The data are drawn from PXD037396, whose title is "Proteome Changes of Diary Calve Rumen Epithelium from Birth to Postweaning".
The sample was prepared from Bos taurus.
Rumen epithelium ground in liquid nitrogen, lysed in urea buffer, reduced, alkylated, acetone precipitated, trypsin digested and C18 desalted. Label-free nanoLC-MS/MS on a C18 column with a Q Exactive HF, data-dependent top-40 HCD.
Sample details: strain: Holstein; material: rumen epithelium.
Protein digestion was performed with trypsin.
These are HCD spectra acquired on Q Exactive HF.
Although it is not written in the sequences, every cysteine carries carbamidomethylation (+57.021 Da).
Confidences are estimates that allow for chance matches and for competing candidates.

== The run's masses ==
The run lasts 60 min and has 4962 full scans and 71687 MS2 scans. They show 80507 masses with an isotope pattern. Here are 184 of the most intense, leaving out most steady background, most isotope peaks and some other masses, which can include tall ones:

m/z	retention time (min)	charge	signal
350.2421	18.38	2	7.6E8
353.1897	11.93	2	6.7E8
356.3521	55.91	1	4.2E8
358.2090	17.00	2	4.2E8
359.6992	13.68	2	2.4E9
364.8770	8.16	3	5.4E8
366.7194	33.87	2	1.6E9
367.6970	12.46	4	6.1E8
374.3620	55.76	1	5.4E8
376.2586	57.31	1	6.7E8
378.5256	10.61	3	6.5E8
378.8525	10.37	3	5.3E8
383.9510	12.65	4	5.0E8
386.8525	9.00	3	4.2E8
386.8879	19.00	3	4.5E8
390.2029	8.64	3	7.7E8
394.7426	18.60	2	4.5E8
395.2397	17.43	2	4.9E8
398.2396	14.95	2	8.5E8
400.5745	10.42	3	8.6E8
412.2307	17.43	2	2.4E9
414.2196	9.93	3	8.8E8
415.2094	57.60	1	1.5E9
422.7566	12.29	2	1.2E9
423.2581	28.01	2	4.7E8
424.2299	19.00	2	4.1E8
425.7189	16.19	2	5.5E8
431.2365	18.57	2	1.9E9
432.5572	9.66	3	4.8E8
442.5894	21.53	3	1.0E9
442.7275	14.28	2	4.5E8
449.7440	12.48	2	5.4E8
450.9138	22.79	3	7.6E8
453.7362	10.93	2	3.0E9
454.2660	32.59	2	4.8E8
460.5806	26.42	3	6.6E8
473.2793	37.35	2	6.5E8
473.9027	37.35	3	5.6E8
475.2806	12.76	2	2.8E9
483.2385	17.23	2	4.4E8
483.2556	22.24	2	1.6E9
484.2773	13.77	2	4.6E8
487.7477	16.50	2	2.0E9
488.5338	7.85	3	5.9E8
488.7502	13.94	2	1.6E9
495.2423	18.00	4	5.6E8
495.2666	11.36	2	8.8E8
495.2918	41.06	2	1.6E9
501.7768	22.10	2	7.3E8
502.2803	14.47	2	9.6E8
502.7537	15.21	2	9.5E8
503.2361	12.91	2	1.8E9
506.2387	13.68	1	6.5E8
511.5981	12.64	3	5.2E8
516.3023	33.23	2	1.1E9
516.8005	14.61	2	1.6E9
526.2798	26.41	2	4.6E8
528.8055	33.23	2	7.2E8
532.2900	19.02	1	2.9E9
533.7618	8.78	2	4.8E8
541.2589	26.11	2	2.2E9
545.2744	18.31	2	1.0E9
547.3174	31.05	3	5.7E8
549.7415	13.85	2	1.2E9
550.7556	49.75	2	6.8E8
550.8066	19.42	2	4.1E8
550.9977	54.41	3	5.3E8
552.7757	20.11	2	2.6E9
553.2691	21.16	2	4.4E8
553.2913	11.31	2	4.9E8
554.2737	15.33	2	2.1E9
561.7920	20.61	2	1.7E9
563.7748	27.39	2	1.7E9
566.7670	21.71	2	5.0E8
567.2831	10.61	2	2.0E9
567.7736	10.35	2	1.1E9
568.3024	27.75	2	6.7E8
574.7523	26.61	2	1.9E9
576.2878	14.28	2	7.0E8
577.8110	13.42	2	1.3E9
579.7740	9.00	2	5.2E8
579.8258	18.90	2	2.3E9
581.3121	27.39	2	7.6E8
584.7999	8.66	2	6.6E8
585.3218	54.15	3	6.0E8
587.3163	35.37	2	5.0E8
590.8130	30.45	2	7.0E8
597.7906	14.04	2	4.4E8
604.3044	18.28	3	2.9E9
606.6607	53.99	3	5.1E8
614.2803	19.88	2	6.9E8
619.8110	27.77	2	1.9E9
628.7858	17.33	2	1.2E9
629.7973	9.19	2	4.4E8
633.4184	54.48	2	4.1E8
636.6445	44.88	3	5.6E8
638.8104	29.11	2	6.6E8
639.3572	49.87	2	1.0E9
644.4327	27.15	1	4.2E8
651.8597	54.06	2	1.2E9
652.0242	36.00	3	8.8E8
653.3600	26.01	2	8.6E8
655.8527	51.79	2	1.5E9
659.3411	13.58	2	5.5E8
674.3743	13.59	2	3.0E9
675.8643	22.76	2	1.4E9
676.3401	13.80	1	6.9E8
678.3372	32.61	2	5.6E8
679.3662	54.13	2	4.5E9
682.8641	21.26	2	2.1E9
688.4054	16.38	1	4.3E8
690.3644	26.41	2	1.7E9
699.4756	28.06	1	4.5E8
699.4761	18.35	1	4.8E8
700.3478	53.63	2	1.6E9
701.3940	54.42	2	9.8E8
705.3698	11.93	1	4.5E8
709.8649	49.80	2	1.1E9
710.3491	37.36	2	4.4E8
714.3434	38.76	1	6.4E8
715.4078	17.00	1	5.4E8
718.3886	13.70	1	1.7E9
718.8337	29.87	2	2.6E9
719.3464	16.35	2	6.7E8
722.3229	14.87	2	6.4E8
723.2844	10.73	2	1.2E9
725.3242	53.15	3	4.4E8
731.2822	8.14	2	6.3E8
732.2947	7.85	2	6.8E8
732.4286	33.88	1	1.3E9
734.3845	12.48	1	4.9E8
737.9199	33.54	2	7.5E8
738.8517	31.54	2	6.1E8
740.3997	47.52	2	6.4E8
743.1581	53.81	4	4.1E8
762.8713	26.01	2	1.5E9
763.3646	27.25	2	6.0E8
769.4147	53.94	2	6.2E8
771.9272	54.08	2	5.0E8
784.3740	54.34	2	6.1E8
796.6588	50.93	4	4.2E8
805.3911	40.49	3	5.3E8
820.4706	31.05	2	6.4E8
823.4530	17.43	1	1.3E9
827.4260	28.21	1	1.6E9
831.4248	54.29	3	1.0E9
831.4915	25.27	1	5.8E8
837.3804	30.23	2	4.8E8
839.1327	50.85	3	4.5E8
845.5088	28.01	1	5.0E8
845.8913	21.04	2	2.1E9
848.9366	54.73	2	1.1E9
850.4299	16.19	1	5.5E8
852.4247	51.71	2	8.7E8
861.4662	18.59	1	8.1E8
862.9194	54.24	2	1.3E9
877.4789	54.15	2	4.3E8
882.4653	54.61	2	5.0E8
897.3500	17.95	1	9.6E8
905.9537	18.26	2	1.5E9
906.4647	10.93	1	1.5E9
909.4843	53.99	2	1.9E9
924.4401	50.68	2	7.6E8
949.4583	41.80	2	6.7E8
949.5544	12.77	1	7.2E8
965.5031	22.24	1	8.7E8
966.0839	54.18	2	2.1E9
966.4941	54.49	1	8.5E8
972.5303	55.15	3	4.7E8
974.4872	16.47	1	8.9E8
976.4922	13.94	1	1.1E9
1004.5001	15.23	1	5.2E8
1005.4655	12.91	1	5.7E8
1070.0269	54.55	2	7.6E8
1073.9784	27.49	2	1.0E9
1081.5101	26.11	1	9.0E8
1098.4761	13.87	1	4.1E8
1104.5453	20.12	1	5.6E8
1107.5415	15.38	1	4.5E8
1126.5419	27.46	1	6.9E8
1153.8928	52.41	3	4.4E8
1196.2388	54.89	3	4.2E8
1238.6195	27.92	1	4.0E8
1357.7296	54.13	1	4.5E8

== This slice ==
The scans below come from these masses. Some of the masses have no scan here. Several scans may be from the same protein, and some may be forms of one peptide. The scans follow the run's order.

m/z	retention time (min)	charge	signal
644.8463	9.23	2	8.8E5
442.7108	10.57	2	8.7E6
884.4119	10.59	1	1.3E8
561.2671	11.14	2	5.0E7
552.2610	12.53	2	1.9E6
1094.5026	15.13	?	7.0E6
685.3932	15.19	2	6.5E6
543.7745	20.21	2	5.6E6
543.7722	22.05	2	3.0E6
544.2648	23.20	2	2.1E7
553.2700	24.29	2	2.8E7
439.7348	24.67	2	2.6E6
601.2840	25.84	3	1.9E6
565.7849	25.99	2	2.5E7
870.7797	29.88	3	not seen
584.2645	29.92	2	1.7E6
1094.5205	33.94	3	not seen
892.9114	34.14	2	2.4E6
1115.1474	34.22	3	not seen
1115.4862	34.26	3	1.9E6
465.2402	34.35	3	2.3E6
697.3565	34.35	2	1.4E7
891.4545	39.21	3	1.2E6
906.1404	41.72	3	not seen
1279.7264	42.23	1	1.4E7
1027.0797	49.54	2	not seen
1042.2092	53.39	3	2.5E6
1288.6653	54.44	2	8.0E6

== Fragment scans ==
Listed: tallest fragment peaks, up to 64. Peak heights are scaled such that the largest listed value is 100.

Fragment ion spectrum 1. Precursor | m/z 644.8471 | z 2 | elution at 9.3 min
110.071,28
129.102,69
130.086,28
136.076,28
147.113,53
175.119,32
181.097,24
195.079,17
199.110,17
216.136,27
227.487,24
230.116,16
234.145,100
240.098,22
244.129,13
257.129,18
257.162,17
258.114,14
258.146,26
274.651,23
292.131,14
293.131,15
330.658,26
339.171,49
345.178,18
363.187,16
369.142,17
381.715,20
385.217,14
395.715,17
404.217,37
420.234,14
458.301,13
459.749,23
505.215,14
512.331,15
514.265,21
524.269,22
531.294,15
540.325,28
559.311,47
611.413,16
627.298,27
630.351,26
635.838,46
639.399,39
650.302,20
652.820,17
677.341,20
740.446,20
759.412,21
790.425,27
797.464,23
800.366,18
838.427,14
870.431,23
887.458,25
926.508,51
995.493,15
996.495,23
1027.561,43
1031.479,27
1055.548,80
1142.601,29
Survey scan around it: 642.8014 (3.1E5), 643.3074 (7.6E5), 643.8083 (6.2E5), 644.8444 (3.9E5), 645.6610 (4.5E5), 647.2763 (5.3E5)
Marked peaks: 147.113 [y1], 234.145 [y2], 363.187 [y3], 650.302 [y6], 540.325 [b5], 639.399 [b6], 740.446 [b7], 797.464 [b8], 926.508 [b9], 1055.548 [b10], 129.102 [y1-H2O], 130.086 [y1-NH3], 216.136 [y2-H2O], 345.178 [y3-H2O], 512.331 [a5], 1027.561 [a10], 635.838 [parent-H2O^2], 258.146 [VTG internal]
Peptide call: RANVVVTGEESK (very strong, 99%)

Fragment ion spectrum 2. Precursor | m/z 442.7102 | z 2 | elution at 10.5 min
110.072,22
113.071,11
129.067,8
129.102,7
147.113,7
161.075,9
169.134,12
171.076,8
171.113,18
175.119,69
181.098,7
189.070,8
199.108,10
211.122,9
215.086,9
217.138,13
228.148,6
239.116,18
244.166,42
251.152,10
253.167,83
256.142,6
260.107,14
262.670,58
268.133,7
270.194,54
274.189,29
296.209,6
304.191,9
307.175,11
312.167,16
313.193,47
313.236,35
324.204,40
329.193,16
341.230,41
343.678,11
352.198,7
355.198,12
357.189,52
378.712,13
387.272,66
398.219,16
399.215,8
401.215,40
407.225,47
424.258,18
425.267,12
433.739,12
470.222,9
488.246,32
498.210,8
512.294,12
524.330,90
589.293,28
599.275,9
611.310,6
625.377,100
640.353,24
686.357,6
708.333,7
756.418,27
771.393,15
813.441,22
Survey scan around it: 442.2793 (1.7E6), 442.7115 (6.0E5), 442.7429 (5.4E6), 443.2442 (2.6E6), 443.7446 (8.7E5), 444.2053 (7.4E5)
Marked peaks: 175.119 [y1], 401.215 [y3], 488.246 [y4], 589.293 [y5], 343.678 [y6^2], 171.076 [a2], 268.133 [a3]
Peptide call: (-17.03)-QSPTSPER (strong, 90%)

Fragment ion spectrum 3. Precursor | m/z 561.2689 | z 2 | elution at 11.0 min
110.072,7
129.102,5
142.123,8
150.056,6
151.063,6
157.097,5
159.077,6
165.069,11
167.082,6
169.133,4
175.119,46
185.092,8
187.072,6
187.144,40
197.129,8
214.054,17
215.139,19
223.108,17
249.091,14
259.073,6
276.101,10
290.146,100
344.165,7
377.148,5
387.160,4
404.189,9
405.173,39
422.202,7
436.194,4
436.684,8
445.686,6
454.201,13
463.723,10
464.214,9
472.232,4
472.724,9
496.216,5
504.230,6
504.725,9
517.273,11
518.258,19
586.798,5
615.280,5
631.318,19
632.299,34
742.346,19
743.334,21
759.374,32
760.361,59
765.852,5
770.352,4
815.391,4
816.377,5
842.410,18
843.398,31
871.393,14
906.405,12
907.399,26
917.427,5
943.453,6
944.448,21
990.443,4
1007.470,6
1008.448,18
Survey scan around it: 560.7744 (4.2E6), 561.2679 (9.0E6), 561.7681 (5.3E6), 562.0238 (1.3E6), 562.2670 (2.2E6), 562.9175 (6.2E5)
Marked peaks: 175.119 [y1], 290.146 [y2], 405.173 [y3], 518.258 [y4], 632.299 [y5], 760.361 [y6], 907.399 [y7], 454.201 [y7^2], 1008.448 [y8], 504.725 [y8^2], 215.139 [b2], 387.160 [y3-H2O], 615.280 [y5-NH3], 742.346 [y6-H2O], 743.334 [y6-NH3], 843.398 [y7-CH4SO], 422.202 [y7-CH4SO^2], 445.686 [y7-NH3^2], 944.448 [y8-CH4SO], 472.724 [y8-CH4SO^2], 496.216 [y8-NH3^2], 197.129 [b2-H2O], 344.165 [b3-H2O], 187.144 [a2], 249.091 [TM(+15.99) internal], 276.101 [M(+15.99)Q internal], 377.148 [TM(+15.99)Q internal]
Peptide call: LTM(+15.99)QNLN(+0.98)DR (weak, 45%) or ITM(+15.99)QNLN(+0.98)DR (weak, 45%)

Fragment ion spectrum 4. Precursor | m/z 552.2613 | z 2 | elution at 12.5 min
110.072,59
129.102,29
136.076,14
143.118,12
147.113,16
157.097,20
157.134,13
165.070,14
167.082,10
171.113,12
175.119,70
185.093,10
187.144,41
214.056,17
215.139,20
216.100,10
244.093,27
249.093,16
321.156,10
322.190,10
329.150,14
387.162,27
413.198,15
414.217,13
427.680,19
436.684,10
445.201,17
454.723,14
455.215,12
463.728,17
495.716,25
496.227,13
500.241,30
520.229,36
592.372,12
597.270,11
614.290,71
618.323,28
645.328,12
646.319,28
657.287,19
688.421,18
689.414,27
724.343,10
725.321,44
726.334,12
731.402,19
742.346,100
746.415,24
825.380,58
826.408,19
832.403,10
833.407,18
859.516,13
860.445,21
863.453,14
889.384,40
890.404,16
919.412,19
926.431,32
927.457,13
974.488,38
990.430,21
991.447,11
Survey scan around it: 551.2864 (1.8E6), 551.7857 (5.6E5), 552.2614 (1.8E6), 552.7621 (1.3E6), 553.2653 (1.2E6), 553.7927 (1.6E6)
Marked peaks: 175.119 [y1], 387.162 [y3], 500.241 [y4], 614.290 [y5], 742.346 [y6], 889.384 [y7], 445.201 [y7^2], 990.430 [y8], 495.716 [y8^2], 215.139 [b2], 597.270 [y5-NH3], 724.343 [y6-H2O], 725.321 [y6-NH3], 825.380 [y7-CH4SO], 413.198 [y7-CH4SO^2], 436.684 [y7-NH3^2], 926.431 [y8-CH4SO], 187.144 [a2]
Peptide call: LTM(+15.99)QNLN(-17.03)DR (very weak, 35%) or ITM(+15.99)QNLN(-17.03)DR (very weak, 35%)

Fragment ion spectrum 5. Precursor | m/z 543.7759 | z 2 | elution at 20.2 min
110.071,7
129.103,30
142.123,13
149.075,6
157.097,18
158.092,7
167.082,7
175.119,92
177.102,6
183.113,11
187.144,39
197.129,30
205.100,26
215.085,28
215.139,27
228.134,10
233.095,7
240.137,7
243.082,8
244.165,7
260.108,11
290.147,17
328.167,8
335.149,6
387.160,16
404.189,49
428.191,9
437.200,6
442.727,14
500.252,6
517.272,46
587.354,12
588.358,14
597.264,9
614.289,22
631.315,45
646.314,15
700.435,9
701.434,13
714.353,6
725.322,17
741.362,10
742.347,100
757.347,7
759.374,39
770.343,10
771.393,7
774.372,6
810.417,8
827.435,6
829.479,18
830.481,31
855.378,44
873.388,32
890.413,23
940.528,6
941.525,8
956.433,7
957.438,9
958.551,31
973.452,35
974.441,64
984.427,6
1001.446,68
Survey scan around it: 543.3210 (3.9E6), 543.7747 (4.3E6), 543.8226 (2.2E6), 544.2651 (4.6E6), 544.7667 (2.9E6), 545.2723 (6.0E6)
Marked peaks: 175.119 [y1], 290.147 [y2], 404.189 [y3], 517.272 [y4], 631.315 [y5], 759.374 [y6], 890.413 [y7], 973.452 [y8], 197.129 [b2], 328.167 [b3], 158.092 [y1-NH3], 387.160 [y3-NH3], 614.289 [y5-NH3], 741.362 [y6-H2O], 742.347 [y6-NH3], 873.388 [y7-NH3], 437.200 [y7-NH3^2], 956.433 [y8-NH3], 215.085 [T(-18.01)M internal], 228.134 [NL internal], 260.108 [MQ internal]
Peptide call: LT(-18.01)MQNLNDR (weak, 45%) or IT(-18.01)MQNLNDR (weak, 45%)

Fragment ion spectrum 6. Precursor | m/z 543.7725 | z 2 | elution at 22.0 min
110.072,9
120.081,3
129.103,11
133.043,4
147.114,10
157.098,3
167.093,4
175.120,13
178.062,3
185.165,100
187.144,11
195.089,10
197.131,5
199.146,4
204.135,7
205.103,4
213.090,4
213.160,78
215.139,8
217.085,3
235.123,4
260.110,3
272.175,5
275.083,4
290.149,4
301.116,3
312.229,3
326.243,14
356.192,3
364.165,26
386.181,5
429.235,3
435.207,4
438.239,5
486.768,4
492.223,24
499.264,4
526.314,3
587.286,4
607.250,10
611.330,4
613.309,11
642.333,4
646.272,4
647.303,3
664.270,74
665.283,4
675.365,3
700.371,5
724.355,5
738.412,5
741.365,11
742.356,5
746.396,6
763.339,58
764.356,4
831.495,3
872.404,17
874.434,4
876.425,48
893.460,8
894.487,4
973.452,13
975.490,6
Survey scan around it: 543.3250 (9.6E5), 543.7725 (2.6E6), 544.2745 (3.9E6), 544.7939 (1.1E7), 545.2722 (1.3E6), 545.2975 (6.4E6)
Marked peaks: 175.120 [y1], 386.181 [y3], 499.264 [y4], 613.309 [y5], 741.365 [y6], 872.404 [y7], 973.452 [y8], 215.139 [b2], 197.131 [b2-H2O], 187.144 [a2]
Peptide call: LTMQNLND(-18.01)R (very weak, 15%) or ITMQNLND(-18.01)R (very weak, 15%)

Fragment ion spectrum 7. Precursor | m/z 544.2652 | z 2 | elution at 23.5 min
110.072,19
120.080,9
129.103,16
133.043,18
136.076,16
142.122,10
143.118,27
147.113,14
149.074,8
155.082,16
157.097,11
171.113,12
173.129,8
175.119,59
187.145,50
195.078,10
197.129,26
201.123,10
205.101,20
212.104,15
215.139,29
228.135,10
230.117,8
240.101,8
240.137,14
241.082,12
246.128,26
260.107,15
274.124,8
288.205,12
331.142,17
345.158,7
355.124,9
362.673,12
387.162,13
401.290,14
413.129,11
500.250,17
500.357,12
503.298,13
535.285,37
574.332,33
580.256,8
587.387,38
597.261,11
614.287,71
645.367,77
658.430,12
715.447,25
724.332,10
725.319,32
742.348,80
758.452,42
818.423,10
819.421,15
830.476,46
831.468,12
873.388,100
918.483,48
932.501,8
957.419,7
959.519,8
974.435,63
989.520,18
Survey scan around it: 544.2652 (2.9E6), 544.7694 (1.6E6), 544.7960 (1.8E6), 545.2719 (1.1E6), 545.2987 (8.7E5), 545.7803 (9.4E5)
Marked peaks: 175.119 [y1], 387.162 [y3], 500.250 [y4], 614.287 [y5], 742.348 [y6], 873.388 [y7], 974.435 [y8], 215.139 [b2], 597.261 [y5-NH3], 724.332 [y6-H2O], 725.319 [y6-NH3], 362.673 [y6-H2O^2], 957.419 [y8-NH3], 197.129 [b2-H2O], 187.145 [a2]
Peptide call: LTMQNLN(-17.03)DR (very weak, 35%) or ITMQNLN(-17.03)DR (very weak, 35%)

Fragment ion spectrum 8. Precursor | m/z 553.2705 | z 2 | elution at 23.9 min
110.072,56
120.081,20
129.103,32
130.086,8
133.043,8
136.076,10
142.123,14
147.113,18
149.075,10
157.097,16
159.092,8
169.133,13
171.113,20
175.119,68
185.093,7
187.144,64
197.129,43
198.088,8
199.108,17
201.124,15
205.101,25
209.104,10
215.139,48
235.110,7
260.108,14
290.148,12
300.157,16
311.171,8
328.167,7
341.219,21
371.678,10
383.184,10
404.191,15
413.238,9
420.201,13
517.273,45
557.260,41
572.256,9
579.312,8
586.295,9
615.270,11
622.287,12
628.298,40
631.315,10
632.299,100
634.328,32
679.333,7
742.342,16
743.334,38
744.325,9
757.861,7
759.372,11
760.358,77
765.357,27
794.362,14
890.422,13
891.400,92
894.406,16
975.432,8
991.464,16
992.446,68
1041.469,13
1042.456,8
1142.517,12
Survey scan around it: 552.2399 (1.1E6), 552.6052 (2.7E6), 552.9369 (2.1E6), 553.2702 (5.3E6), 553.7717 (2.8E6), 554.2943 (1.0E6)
Marked peaks: 175.119 [y1], 290.148 [y2], 404.191 [y3], 517.273 [y4], 632.299 [y5], 760.358 [y6], 891.400 [y7], 992.446 [y8], 215.139 [b2], 615.270 [y5-NH3], 742.342 [y6-H2O], 743.334 [y6-NH3], 371.678 [y6-H2O^2], 197.129 [b2-H2O], 328.167 [b3-H2O], 187.144 [a2], 260.108 [MQ internal]
Peptide call: LTMQN(+0.98)LNDR (weak, 50%) or ITMQN(+0.98)LNDR (weak, 50%)

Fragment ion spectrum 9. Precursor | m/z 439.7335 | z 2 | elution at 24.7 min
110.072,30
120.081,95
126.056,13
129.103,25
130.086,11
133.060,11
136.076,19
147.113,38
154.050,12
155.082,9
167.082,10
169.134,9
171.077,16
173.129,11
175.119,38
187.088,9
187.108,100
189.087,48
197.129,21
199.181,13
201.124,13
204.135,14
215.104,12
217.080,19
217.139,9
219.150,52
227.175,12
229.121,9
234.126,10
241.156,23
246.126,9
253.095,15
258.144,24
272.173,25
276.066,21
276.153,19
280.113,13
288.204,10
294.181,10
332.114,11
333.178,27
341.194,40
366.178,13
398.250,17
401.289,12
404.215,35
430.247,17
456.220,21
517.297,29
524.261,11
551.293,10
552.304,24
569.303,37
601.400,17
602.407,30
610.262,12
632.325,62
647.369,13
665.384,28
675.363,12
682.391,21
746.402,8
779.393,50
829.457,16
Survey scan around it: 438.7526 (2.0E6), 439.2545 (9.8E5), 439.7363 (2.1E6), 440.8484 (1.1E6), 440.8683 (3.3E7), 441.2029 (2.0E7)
Marked peaks: 147.113 [y1], 276.153 [y2], 333.178 [y3], 404.215 [y4], 517.297 [y5], 632.325 [y6], 779.393 [y7], 129.103 [y1-H2O], 130.086 [y1-NH3], 258.144 [y2-H2O], 219.150 [a2], 120.081 [Imm-F]
Peptide call: VFDIAGEK (very strong, 99%)

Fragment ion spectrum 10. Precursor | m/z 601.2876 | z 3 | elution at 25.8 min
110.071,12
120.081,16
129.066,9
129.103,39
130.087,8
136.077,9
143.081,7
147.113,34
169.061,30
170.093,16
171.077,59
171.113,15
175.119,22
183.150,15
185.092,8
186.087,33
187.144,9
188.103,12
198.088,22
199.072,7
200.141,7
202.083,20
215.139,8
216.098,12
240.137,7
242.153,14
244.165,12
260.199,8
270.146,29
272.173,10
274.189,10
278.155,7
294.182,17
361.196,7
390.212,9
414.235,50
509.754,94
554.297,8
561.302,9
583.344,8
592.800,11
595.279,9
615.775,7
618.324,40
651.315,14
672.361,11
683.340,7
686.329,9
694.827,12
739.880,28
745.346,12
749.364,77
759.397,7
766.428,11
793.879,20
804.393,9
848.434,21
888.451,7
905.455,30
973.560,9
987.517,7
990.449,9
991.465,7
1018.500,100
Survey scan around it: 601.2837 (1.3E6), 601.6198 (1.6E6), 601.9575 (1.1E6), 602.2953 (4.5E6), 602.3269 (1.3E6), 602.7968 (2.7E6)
Marked peaks: 147.113 [y1], 294.182 [y2], 554.297 [y4], 804.393 [y6], 651.315 [y10^2], 694.827 [y11^2], 745.346 [y12^2], 793.879 [y13^2], 216.098 [b2], 129.103 [y1-H2O], 130.087 [y1-NH3], 198.088 [b2-H2O], 199.072 [b2-NH3], 615.775 [b11-H2O^2], 188.103 [a2], 595.279 [parent-H2O^3], 120.081 [Imm-F], 136.077 [Imm-Y]
Peptide call: QSPTSPERDYSPYFK (very strong, 99%)

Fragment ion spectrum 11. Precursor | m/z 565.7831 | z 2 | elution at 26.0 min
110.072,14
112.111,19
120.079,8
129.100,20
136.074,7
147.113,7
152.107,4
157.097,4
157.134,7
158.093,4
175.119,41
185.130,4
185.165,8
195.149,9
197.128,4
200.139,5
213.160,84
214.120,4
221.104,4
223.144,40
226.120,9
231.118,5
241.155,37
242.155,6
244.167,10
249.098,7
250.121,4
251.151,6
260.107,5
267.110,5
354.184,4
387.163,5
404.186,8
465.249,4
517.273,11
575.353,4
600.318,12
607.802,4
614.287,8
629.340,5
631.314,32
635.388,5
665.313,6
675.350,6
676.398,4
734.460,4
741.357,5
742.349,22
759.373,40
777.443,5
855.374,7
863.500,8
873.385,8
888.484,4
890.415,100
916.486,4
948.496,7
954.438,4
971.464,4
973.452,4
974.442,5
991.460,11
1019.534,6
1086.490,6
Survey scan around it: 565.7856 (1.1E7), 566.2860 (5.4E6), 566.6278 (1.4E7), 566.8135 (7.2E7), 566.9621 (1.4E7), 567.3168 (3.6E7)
Marked peaks: 175.119 [y1], 404.186 [y3], 517.273 [y4], 631.314 [y5], 759.373 [y6], 890.415 [y7], 991.460 [y8], 241.155 [b2], 614.287 [b5], 158.093 [y1-NH3], 387.163 [y3-NH3], 741.357 [y6-H2O], 742.349 [y6-NH3], 873.385 [y7-NH3], 973.452 [y8-H2O], 974.442 [y8-NH3], 223.144 [b2-H2O], 354.184 [b3-H2O], 112.111 [a1], 213.160 [a2], 260.107 [MQ internal]
Peptide call: (+26.02)-LTMQNLNDR (weak, 45%) or (+26.02)-ITMQNLNDR (weak, 45%)

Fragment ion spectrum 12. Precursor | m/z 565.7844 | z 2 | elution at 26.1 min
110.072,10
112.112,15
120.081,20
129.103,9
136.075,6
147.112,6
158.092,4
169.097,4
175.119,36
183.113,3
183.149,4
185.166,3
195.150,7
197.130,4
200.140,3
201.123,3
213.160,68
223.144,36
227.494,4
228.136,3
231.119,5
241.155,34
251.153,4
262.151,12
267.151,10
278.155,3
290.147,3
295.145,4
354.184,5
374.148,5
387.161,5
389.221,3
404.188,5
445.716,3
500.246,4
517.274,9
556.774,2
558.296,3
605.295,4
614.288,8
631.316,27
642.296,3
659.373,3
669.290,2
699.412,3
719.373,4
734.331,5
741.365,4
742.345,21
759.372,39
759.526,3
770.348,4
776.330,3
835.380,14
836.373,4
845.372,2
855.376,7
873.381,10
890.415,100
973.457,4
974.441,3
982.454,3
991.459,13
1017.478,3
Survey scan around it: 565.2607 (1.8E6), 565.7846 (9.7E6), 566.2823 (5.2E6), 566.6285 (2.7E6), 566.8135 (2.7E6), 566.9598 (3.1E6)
Marked peaks: 175.119 [y1], 290.147 [y2], 404.188 [y3], 517.274 [y4], 631.316 [y5], 759.372 [y6], 890.415 [y7], 445.716 [y7^2], 991.459 [y8], 241.155 [b2], 500.246 [b4], 614.288 [b5], 158.092 [y1-NH3], 387.161 [y3-NH3], 741.365 [y6-H2O], 742.345 [y6-NH3], 873.381 [y7-NH3], 973.457 [y8-H2O], 974.441 [y8-NH3], 223.144 [b2-H2O], 354.184 [b3-H2O], 112.112 [a1], 213.160 [a2], 556.774 [parent-H2O^2], 200.140 [NL-CO internal], 228.136 [NL internal], 374.148 [MQN internal]
Peptide call: (+26.02)-LTMQNLNDR (weak, 45%) or (+26.02)-ITMQNLNDR (weak, 45%)

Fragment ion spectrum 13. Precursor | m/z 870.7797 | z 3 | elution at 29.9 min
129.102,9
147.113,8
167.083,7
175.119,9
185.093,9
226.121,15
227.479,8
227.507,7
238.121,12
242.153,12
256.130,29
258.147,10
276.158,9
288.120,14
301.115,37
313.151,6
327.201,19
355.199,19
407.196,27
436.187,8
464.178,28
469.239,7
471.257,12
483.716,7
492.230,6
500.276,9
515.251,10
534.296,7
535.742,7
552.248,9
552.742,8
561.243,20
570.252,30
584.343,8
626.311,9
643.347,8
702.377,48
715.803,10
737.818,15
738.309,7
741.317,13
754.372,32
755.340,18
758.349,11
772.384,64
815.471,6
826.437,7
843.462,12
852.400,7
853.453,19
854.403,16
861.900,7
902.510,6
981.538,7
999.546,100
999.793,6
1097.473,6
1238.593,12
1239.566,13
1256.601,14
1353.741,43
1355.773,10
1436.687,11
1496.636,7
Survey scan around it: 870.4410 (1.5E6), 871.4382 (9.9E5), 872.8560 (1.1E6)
Marked peaks: 147.113 [y1], 534.296 [y6], 702.377 [y8], 815.471 [y9], 902.510 [y10], 999.546 [y11], 500.276 [y11^2], 1353.741 [y15], 492.230 [b8^2], 535.742 [b9^2], 854.403 [b16^2], 129.102 [y1-H2O], 981.538 [y11-H2O], 741.317 [b6-NH3], 483.716 [b8-NH3^2], 570.252 [b10-H2O^2], 1239.566 [b11-NH3], 226.121 [PAG internal], 238.121 [PSA-H2O internal], 256.130 [PSA internal], 258.147 [SAV internal], 313.151 [PQS internal], 355.199 [VPSA internal], 469.239 [PAGSGV internal]
Peptide call: QNEKEEPQSSVPSAVPSLPAGSGVSK as its M+1 isotope (strong, 90%)

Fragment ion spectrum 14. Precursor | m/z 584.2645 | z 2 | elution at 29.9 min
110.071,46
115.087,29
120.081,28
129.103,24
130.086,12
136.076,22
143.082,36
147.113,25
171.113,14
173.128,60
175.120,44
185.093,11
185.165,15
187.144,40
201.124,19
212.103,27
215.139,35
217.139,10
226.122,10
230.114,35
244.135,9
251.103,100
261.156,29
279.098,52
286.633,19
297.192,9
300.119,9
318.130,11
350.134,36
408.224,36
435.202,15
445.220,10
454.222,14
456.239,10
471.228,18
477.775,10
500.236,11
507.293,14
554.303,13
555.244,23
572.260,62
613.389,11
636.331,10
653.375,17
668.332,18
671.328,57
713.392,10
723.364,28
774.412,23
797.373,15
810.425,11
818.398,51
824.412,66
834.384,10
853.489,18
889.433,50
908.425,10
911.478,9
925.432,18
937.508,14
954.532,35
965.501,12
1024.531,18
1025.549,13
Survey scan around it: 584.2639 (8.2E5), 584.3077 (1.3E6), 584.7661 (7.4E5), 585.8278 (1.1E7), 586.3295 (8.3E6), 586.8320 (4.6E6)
Marked peaks: 175.120 [y1], 435.202 [y3], 572.260 [y4], 286.633 [y4^2], 671.328 [y5], 818.398 [y6], 889.433 [y7], 445.220 [y7^2], 279.098 [b2], 350.134 [b3], 251.103 [a2], 110.071 [Imm-H], 120.081 [Imm-F], 136.076 [Imm-Y]
Peptide call: DYAFVHMER (very strong, 99%)

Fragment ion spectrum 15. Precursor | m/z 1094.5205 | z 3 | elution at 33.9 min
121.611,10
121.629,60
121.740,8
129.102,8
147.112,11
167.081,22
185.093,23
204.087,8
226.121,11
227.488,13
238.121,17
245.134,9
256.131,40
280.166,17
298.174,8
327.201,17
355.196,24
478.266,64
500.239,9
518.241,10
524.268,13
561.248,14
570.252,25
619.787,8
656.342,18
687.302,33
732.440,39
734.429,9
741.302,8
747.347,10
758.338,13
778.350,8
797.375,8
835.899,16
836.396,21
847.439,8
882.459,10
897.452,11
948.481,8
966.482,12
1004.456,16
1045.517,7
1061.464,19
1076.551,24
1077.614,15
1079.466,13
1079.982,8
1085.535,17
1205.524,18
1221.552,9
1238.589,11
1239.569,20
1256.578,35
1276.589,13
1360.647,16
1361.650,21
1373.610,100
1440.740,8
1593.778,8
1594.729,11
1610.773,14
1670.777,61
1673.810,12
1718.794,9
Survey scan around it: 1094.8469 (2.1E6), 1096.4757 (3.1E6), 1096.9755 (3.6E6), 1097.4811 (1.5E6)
Marked peaks: 147.112 [y1], 778.350 [y6], 1061.464 [y9], 1205.524 [y11], 1373.610 [y13], 687.302 [y13^2], 1670.777 [y16], 835.899 [y16^2], 500.239 [b4], 758.338 [b6], 1256.578 [b11], 1610.773 [b15], 129.102 [y1-H2O], 1004.456 [y20-NH3^2], 741.302 [b6-NH3], 570.252 [b10-H2O^2], 1238.589 [b11-H2O], 1239.569 [b11-NH3], 619.787 [b11-H2O^2], 747.347 [b14-H2O^2], 1593.778 [b15-NH3], 797.375 [b15-NH3^2], 226.121 [PAG internal], 238.121 [PSA-H2O internal], 256.131 [PSA internal], 836.396 [y16^2 13C]
Peptide call: QNEKEEPQSSVPSAVPSLPAGSGPENCDLEK as its M+1 isotope (strong, 90%)

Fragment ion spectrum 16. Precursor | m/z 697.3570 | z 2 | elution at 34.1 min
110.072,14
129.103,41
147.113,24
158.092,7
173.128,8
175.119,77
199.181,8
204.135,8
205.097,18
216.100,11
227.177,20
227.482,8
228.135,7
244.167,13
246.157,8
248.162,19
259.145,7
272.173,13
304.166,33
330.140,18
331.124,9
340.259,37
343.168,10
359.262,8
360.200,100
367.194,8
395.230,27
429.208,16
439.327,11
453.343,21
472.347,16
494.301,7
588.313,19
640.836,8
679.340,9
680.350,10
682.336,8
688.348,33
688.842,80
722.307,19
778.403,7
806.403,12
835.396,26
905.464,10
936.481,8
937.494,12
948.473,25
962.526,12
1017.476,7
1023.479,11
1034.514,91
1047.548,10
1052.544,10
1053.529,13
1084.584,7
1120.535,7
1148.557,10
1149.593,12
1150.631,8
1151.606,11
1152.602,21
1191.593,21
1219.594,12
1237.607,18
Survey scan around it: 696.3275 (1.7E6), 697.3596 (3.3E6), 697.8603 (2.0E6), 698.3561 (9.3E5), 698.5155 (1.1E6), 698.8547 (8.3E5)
Marked peaks: 175.119 [y1], 246.157 [y2], 360.200 [y3], 588.313 [y5], 330.140 [b3], 429.208 [b4], 806.403 [b7], 1034.514 [b9], 1148.557 [b10], 1219.594 [b11], 158.092 [y1-NH3], 722.307 [y6-NH3], 835.396 [y7-NH3], 948.473 [y8-NH3], 1047.548 [y9-NH3], 778.403 [a7], 1191.593 [a11], 688.348 [parent-H2O^2], 688.842 [parent-NH3^2], 199.181 [IL-CO internal], 216.100 [SQ internal], 227.177 [IL internal], 228.135 [QV internal]
Peptide call: NSQVILEIDNAR with a sodium ion in place of a proton (+21.982 Da); the site is not settled (strong, 90%)

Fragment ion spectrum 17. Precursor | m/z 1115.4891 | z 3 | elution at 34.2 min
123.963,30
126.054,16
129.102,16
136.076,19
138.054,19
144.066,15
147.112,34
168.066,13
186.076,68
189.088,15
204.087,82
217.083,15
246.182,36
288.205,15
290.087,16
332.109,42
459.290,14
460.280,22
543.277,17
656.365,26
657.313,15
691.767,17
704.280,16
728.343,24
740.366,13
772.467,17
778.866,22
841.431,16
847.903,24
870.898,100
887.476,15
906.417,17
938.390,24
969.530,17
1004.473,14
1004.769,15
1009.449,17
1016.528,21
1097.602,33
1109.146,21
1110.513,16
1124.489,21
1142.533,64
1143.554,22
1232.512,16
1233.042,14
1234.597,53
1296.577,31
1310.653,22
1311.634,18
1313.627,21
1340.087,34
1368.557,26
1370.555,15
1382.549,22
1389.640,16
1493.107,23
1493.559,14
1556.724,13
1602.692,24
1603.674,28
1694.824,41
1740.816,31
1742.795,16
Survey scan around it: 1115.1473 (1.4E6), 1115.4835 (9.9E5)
Marked peaks: 147.112 [y1], 246.182 [y2], 772.467 [y7], 887.476 [y8], 1016.528 [y9], 1313.627 [y11], 657.313 [y11^2], 1556.724 [y14], 778.866 [y14^2], 1740.816 [y16], 870.898 [y16^2], 906.417 [y17^2], 217.083 [b2], 332.109 [b3], 1009.449 [b9], 1124.489 [b10], 1368.557 [b12], 129.102 [y1-H2O], 1296.577 [y11-NH3], 189.088 [a2], 1109.146 [parent-NH3^3], 136.076 [Imm-Y]
Peptide call: SEDFSVSKEDEDYAPSGGECHEDAVNELVK as its M+2 isotope (strong, 90%)

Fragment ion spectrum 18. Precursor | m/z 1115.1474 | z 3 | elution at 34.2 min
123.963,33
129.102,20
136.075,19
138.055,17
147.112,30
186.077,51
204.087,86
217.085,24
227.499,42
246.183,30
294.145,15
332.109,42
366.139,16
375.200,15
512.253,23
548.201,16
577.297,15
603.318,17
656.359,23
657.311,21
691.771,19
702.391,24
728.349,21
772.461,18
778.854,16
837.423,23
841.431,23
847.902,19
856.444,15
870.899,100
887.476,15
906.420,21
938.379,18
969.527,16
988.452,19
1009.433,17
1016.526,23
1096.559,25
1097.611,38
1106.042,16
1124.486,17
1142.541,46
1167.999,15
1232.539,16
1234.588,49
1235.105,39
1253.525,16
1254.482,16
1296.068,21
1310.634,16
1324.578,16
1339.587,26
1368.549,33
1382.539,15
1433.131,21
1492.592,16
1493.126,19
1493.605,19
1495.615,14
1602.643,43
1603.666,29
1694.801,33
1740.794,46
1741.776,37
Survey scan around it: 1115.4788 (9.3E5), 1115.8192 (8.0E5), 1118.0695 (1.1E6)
Marked peaks: 147.112 [y1], 246.183 [y2], 772.461 [y7], 887.476 [y8], 1016.526 [y9], 577.297 [y10^2], 657.311 [y11^2], 778.854 [y14^2], 1740.794 [y16], 870.899 [y16^2], 906.420 [y17^2], 1296.068 [y23^2], 1339.587 [y24^2], 217.085 [b2], 332.109 [b3], 1009.433 [b9], 1124.486 [b10], 1253.525 [b11], 1368.549 [b12], 1602.643 [b14], 1492.592 [b27^2], 129.102 [y1-H2O], 548.201 [b5-H2O], 136.075 [Imm-Y]
Peptide call: SEDFSVSKEDEDYAPSGGECHEDAVNELVK as its M+1 isotope (very strong, 99%)

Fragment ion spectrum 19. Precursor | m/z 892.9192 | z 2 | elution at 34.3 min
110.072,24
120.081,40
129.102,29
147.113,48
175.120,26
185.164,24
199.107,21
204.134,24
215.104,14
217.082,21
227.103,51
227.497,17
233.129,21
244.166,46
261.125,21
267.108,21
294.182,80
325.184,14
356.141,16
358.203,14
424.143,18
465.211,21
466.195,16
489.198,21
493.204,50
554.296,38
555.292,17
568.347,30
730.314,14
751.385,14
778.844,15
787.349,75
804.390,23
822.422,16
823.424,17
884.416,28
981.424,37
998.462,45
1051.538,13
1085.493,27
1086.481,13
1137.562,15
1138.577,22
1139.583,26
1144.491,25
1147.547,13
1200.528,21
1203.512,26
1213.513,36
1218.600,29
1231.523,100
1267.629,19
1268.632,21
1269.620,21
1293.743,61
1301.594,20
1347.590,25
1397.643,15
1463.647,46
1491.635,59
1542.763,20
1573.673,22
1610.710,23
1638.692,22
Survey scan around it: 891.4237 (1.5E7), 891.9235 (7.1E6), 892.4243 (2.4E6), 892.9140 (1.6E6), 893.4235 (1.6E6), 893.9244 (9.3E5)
Relative to scan 10, the neutral mass is about 17.02 Da lighter. The peaks in common include scan 10's y1, y2, y4 and y6.
Marked peaks: 147.113 [y1], 294.182 [y2], 554.296 [y4], 804.390 [y6], 1301.594 [y10], 981.424 [b9], 1144.491 [b10], 1231.523 [b11], 1491.635 [b13], 1638.692 [b14], 129.102 [y1-H2O], 466.195 [b5-H2O], 1213.513 [b11-H2O], 1463.647 [a13], 1610.710 [a14], 120.081 [Imm-F]
Peptide call: (-17.03)-QSPTSPERDYSPYFK (strong, 90%)

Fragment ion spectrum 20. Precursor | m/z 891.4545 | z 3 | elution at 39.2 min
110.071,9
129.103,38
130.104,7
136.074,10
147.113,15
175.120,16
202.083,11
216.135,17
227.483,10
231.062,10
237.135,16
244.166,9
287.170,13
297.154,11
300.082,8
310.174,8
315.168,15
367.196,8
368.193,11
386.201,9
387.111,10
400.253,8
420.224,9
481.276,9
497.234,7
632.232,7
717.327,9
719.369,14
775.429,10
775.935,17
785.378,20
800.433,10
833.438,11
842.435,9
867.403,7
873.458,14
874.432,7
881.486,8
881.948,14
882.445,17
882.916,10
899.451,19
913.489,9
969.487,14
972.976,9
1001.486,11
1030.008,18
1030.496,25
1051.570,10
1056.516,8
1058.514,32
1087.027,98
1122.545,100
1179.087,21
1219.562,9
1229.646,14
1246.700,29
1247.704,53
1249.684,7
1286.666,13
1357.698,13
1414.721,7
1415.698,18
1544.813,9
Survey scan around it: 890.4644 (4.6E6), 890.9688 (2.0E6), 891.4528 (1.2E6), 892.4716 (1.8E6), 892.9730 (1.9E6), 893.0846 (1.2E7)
Marked peaks: 175.120 [y1], 420.224 [y4], 842.435 [y18^2], 899.451 [y20^2], 972.976 [y21^2], 1001.486 [y22^2], 1030.008 [y23^2], 1058.514 [y24^2], 1087.027 [y25^2], 1122.545 [y26^2], 1179.087 [y27^2], 202.083 [b3], 315.168 [b4], 297.154 [b4-H2O], 481.276 [b6-H2O], 287.170 [a4], 136.074 [Imm-Y]
Peptide call: GGSLLAGGGGFGGGSLYGGGGSRTISASSAR as its M+1 isotope (strong, 90%)

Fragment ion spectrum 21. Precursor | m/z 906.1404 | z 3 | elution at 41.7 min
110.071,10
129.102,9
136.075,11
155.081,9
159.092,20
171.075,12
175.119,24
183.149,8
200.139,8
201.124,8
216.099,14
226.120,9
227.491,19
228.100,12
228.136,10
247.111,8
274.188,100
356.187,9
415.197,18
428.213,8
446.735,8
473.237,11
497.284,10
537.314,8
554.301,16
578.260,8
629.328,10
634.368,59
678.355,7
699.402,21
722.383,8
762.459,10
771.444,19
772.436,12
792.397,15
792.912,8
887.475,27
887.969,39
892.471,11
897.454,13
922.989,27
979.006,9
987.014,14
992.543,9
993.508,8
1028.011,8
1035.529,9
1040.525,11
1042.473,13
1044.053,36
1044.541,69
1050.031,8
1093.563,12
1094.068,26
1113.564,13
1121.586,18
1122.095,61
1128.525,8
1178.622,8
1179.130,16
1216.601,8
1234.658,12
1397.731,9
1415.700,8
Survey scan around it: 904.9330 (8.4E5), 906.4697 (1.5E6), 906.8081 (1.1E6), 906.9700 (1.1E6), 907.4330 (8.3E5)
Marked peaks: 175.119 [y1], 274.188 [y2], 678.355 [y12^2], 887.475 [y16^2], 922.989 [y17^2], 987.014 [y18^2], 1044.053 [y19^2], 1093.563 [y20^2], 1122.095 [y21^2], 1178.622 [y22^2], 473.237 [b5], 629.328 [b7], 1035.529 [y19-NH3^2], 1113.564 [y21-NH3^2], 228.100 [b3-H2O], 1128.525 [b12-H2O], 993.508 [b20-NH3^2], 110.071 [Imm-H], 136.075 [Imm-Y], 887.969 [y16^2 13C], 1094.068 [y20^2 13C], 1179.130 [y22^2 13C]
Peptide call: GSTNLGVNQAGFTLHSAIYAARPDVR as its M+1 isotope (strong, 90%)

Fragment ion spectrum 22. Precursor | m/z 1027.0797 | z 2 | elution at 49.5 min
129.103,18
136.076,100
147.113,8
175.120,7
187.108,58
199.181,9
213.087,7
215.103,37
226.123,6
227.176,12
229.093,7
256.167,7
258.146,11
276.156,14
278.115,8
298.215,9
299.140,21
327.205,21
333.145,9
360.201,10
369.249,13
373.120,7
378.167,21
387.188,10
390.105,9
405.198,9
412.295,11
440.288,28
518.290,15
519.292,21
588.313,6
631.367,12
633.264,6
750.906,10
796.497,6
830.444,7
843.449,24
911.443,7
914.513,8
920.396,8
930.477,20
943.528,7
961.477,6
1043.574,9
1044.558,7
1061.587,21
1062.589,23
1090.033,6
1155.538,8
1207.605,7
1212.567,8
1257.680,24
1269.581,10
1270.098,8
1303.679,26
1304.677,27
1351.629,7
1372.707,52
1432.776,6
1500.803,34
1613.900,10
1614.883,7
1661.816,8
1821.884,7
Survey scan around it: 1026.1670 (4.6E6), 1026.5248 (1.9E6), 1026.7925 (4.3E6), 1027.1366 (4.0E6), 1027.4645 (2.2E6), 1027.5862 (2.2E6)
Compared with scan 16, the neutral mass is about 659.45 Da heavier. The peaks in common include that scan's y1, y3 and y5.
Marked peaks: 175.120 [y1], 360.201 [y3], 588.313 [y5], 830.444 [y7], 943.528 [y8], 1257.680 [y11], 1372.707 [y12], 1500.803 [y13], 750.906 [y13^2], 1613.900 [y14], 227.176 [b2], 298.215 [b3], 369.249 [b4], 440.288 [b5], 796.497 [b8], 199.181 [a2], 412.295 [a5], 256.167 [LAA internal], 327.205 [LAAA internal]
Peptide call: ILAAAIKN(+0.98)SQVILEIDNAR (very strong, 99%)

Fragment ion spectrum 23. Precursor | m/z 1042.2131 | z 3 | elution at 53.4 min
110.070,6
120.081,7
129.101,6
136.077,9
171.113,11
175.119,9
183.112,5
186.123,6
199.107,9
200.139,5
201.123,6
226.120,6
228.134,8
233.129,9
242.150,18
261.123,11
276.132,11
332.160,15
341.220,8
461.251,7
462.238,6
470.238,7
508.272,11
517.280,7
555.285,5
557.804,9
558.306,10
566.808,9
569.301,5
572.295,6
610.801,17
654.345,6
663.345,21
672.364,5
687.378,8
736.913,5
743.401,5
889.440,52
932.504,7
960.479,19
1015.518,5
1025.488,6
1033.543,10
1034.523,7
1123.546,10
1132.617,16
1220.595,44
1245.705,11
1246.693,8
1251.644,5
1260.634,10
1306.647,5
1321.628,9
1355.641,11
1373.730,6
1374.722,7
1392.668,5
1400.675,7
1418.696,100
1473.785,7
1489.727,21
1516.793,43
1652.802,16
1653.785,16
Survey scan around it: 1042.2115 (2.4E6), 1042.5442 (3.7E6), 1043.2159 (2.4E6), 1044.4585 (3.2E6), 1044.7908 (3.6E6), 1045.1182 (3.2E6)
Marked peaks: 175.119 [y1], 663.345 [y5], 889.440 [y7], 960.479 [y8], 1123.546 [y9], 1220.595 [y10], 610.801 [y10^2], 1321.628 [y11], 1418.696 [y12], 1489.727 [y13], 1652.802 [y14], 276.132 [b2], 461.251 [b4], 558.306 [b5], 932.504 [b8], 1033.543 [b9], 517.280 [b9^2], 1132.617 [b10], 566.808 [b10^2], 1245.705 [b11], 687.378 [b12^2], 736.913 [b13^2], 1400.675 [y12-H2O], 1015.518 [b9-H2O], 508.272 [b9-H2O^2], 557.804 [b10-H2O^2], 171.113 [PT-CO internal], 183.112 [TV-H2O internal], 186.123 [GK internal], 199.107 [PT internal], 200.139 [NL-CO internal], 201.123 [TV internal], 228.134 [NL internal], 233.129 [PY-CO internal], 242.150 [IQ internal], 261.123 [PY internal], 332.160 [YAP internal], 341.220 [VIQ internal], 462.238 [QVYA internal], 120.081 [Imm-F], 136.077 [Imm-Y]
Peptide call: FQGKPFNLTVIQVYAPTPYAPEPEVYR (very strong, 99%)

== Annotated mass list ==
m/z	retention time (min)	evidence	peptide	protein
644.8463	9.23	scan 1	RANVVVTGEESK	p97bcnt2
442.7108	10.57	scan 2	(-17.03)-QSPTSPER	KRT15
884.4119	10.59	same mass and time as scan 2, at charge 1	(-17.03)-QSPTSPER	KRT15
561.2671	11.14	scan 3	LTM(+15.99)QNLN(+0.98)DR (I or L uncertain)	KRT15 (or a close relative)
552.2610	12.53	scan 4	LTM(+15.99)QNLN(-17.03)DR (only a guess)	KRT15 (or a close relative), if the peptide is right
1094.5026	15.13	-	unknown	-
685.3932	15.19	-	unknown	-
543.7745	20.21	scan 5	LT(-18.01)MQNLNDR (I or L uncertain)	KRT15 (or a close relative)
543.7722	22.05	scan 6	LTMQNLND(-18.01)R (only a guess)	KRT15 (or a close relative), if the peptide is right
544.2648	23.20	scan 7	LTMQNLN(-17.03)DR (only a guess)	KRT15 (or a close relative), if the peptide is right
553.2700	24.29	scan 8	LTMQN(+0.98)LNDR (I or L uncertain)	KRT15 (or a close relative)
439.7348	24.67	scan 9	VFDIAGEK	p97bcnt2
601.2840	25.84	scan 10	QSPTSPERDYSPYFK	KRT15
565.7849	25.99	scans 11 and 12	(+26.02)-LTMQNLNDR (I or L uncertain)	KRT15 (or a close relative)
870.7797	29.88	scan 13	QNEKEEPQSSVPSAVPSLPAGSGVSK as its M+1 isotope	p97bcnt2
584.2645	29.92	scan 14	DYAFVHMER	RBM4
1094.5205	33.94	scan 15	QNEKEEPQSSVPSAVPSLPAGSGPENCDLEK as its M+1 isotope	p97bcnt2
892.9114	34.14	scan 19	(-17.03)-QSPTSPERDYSPYFK	KRT15
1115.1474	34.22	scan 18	SEDFSVSKEDEDYAPSGGECHEDAVNELVK as its M+1 isotope	p97bcnt2
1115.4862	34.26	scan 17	SEDFSVSKEDEDYAPSGGECHEDAVNELVK as its M+2 isotope	p97bcnt2
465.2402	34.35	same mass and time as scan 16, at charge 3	NSQVILEIDNAR with a sodium ion in place of a proton (+21.982 Da) (unlocalised)	KRT15
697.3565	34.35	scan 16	NSQVILEIDNAR with a sodium ion in place of a proton (+21.982 Da); the site is not settled	KRT15
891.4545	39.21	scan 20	GGSLLAGGGGFGGGSLYGGGGSRTISASSAR as its M+1 isotope	KRT15
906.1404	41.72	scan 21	GSTNLGVNQAGFTLHSAIYAARPDVR as its M+1 isotope	ADD1
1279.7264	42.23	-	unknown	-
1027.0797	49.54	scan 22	ILAAAIKN(+0.98)SQVILEIDNAR	KRT15
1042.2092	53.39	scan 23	FQGKPFNLTVIQVYAPTPYAPEPEVYR	p97bcnt2
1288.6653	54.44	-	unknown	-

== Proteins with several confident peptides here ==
- Scans 1, 9, 13, 15, 17, 18 and 23: 6 peptides of Bucentaur-2 (p97bcnt2, A0JBZ9). These scans cover residues 6-35, 167-174, 226-237, 335-361, 558-583 and 598-628 of its 634 residues.
- Scans 2, 3, 5, 8, 10, 11, 12, 16, 19, 20 and 22: 6 peptides of KRT15 protein (KRT15, Q17QL7). These scans cover residues 20-50, 105-113, 142-156 and 165-183 of its 453 residues. 1 of the peptides could also come from a close relative. Scans 4, 6 and 7 may belong here too.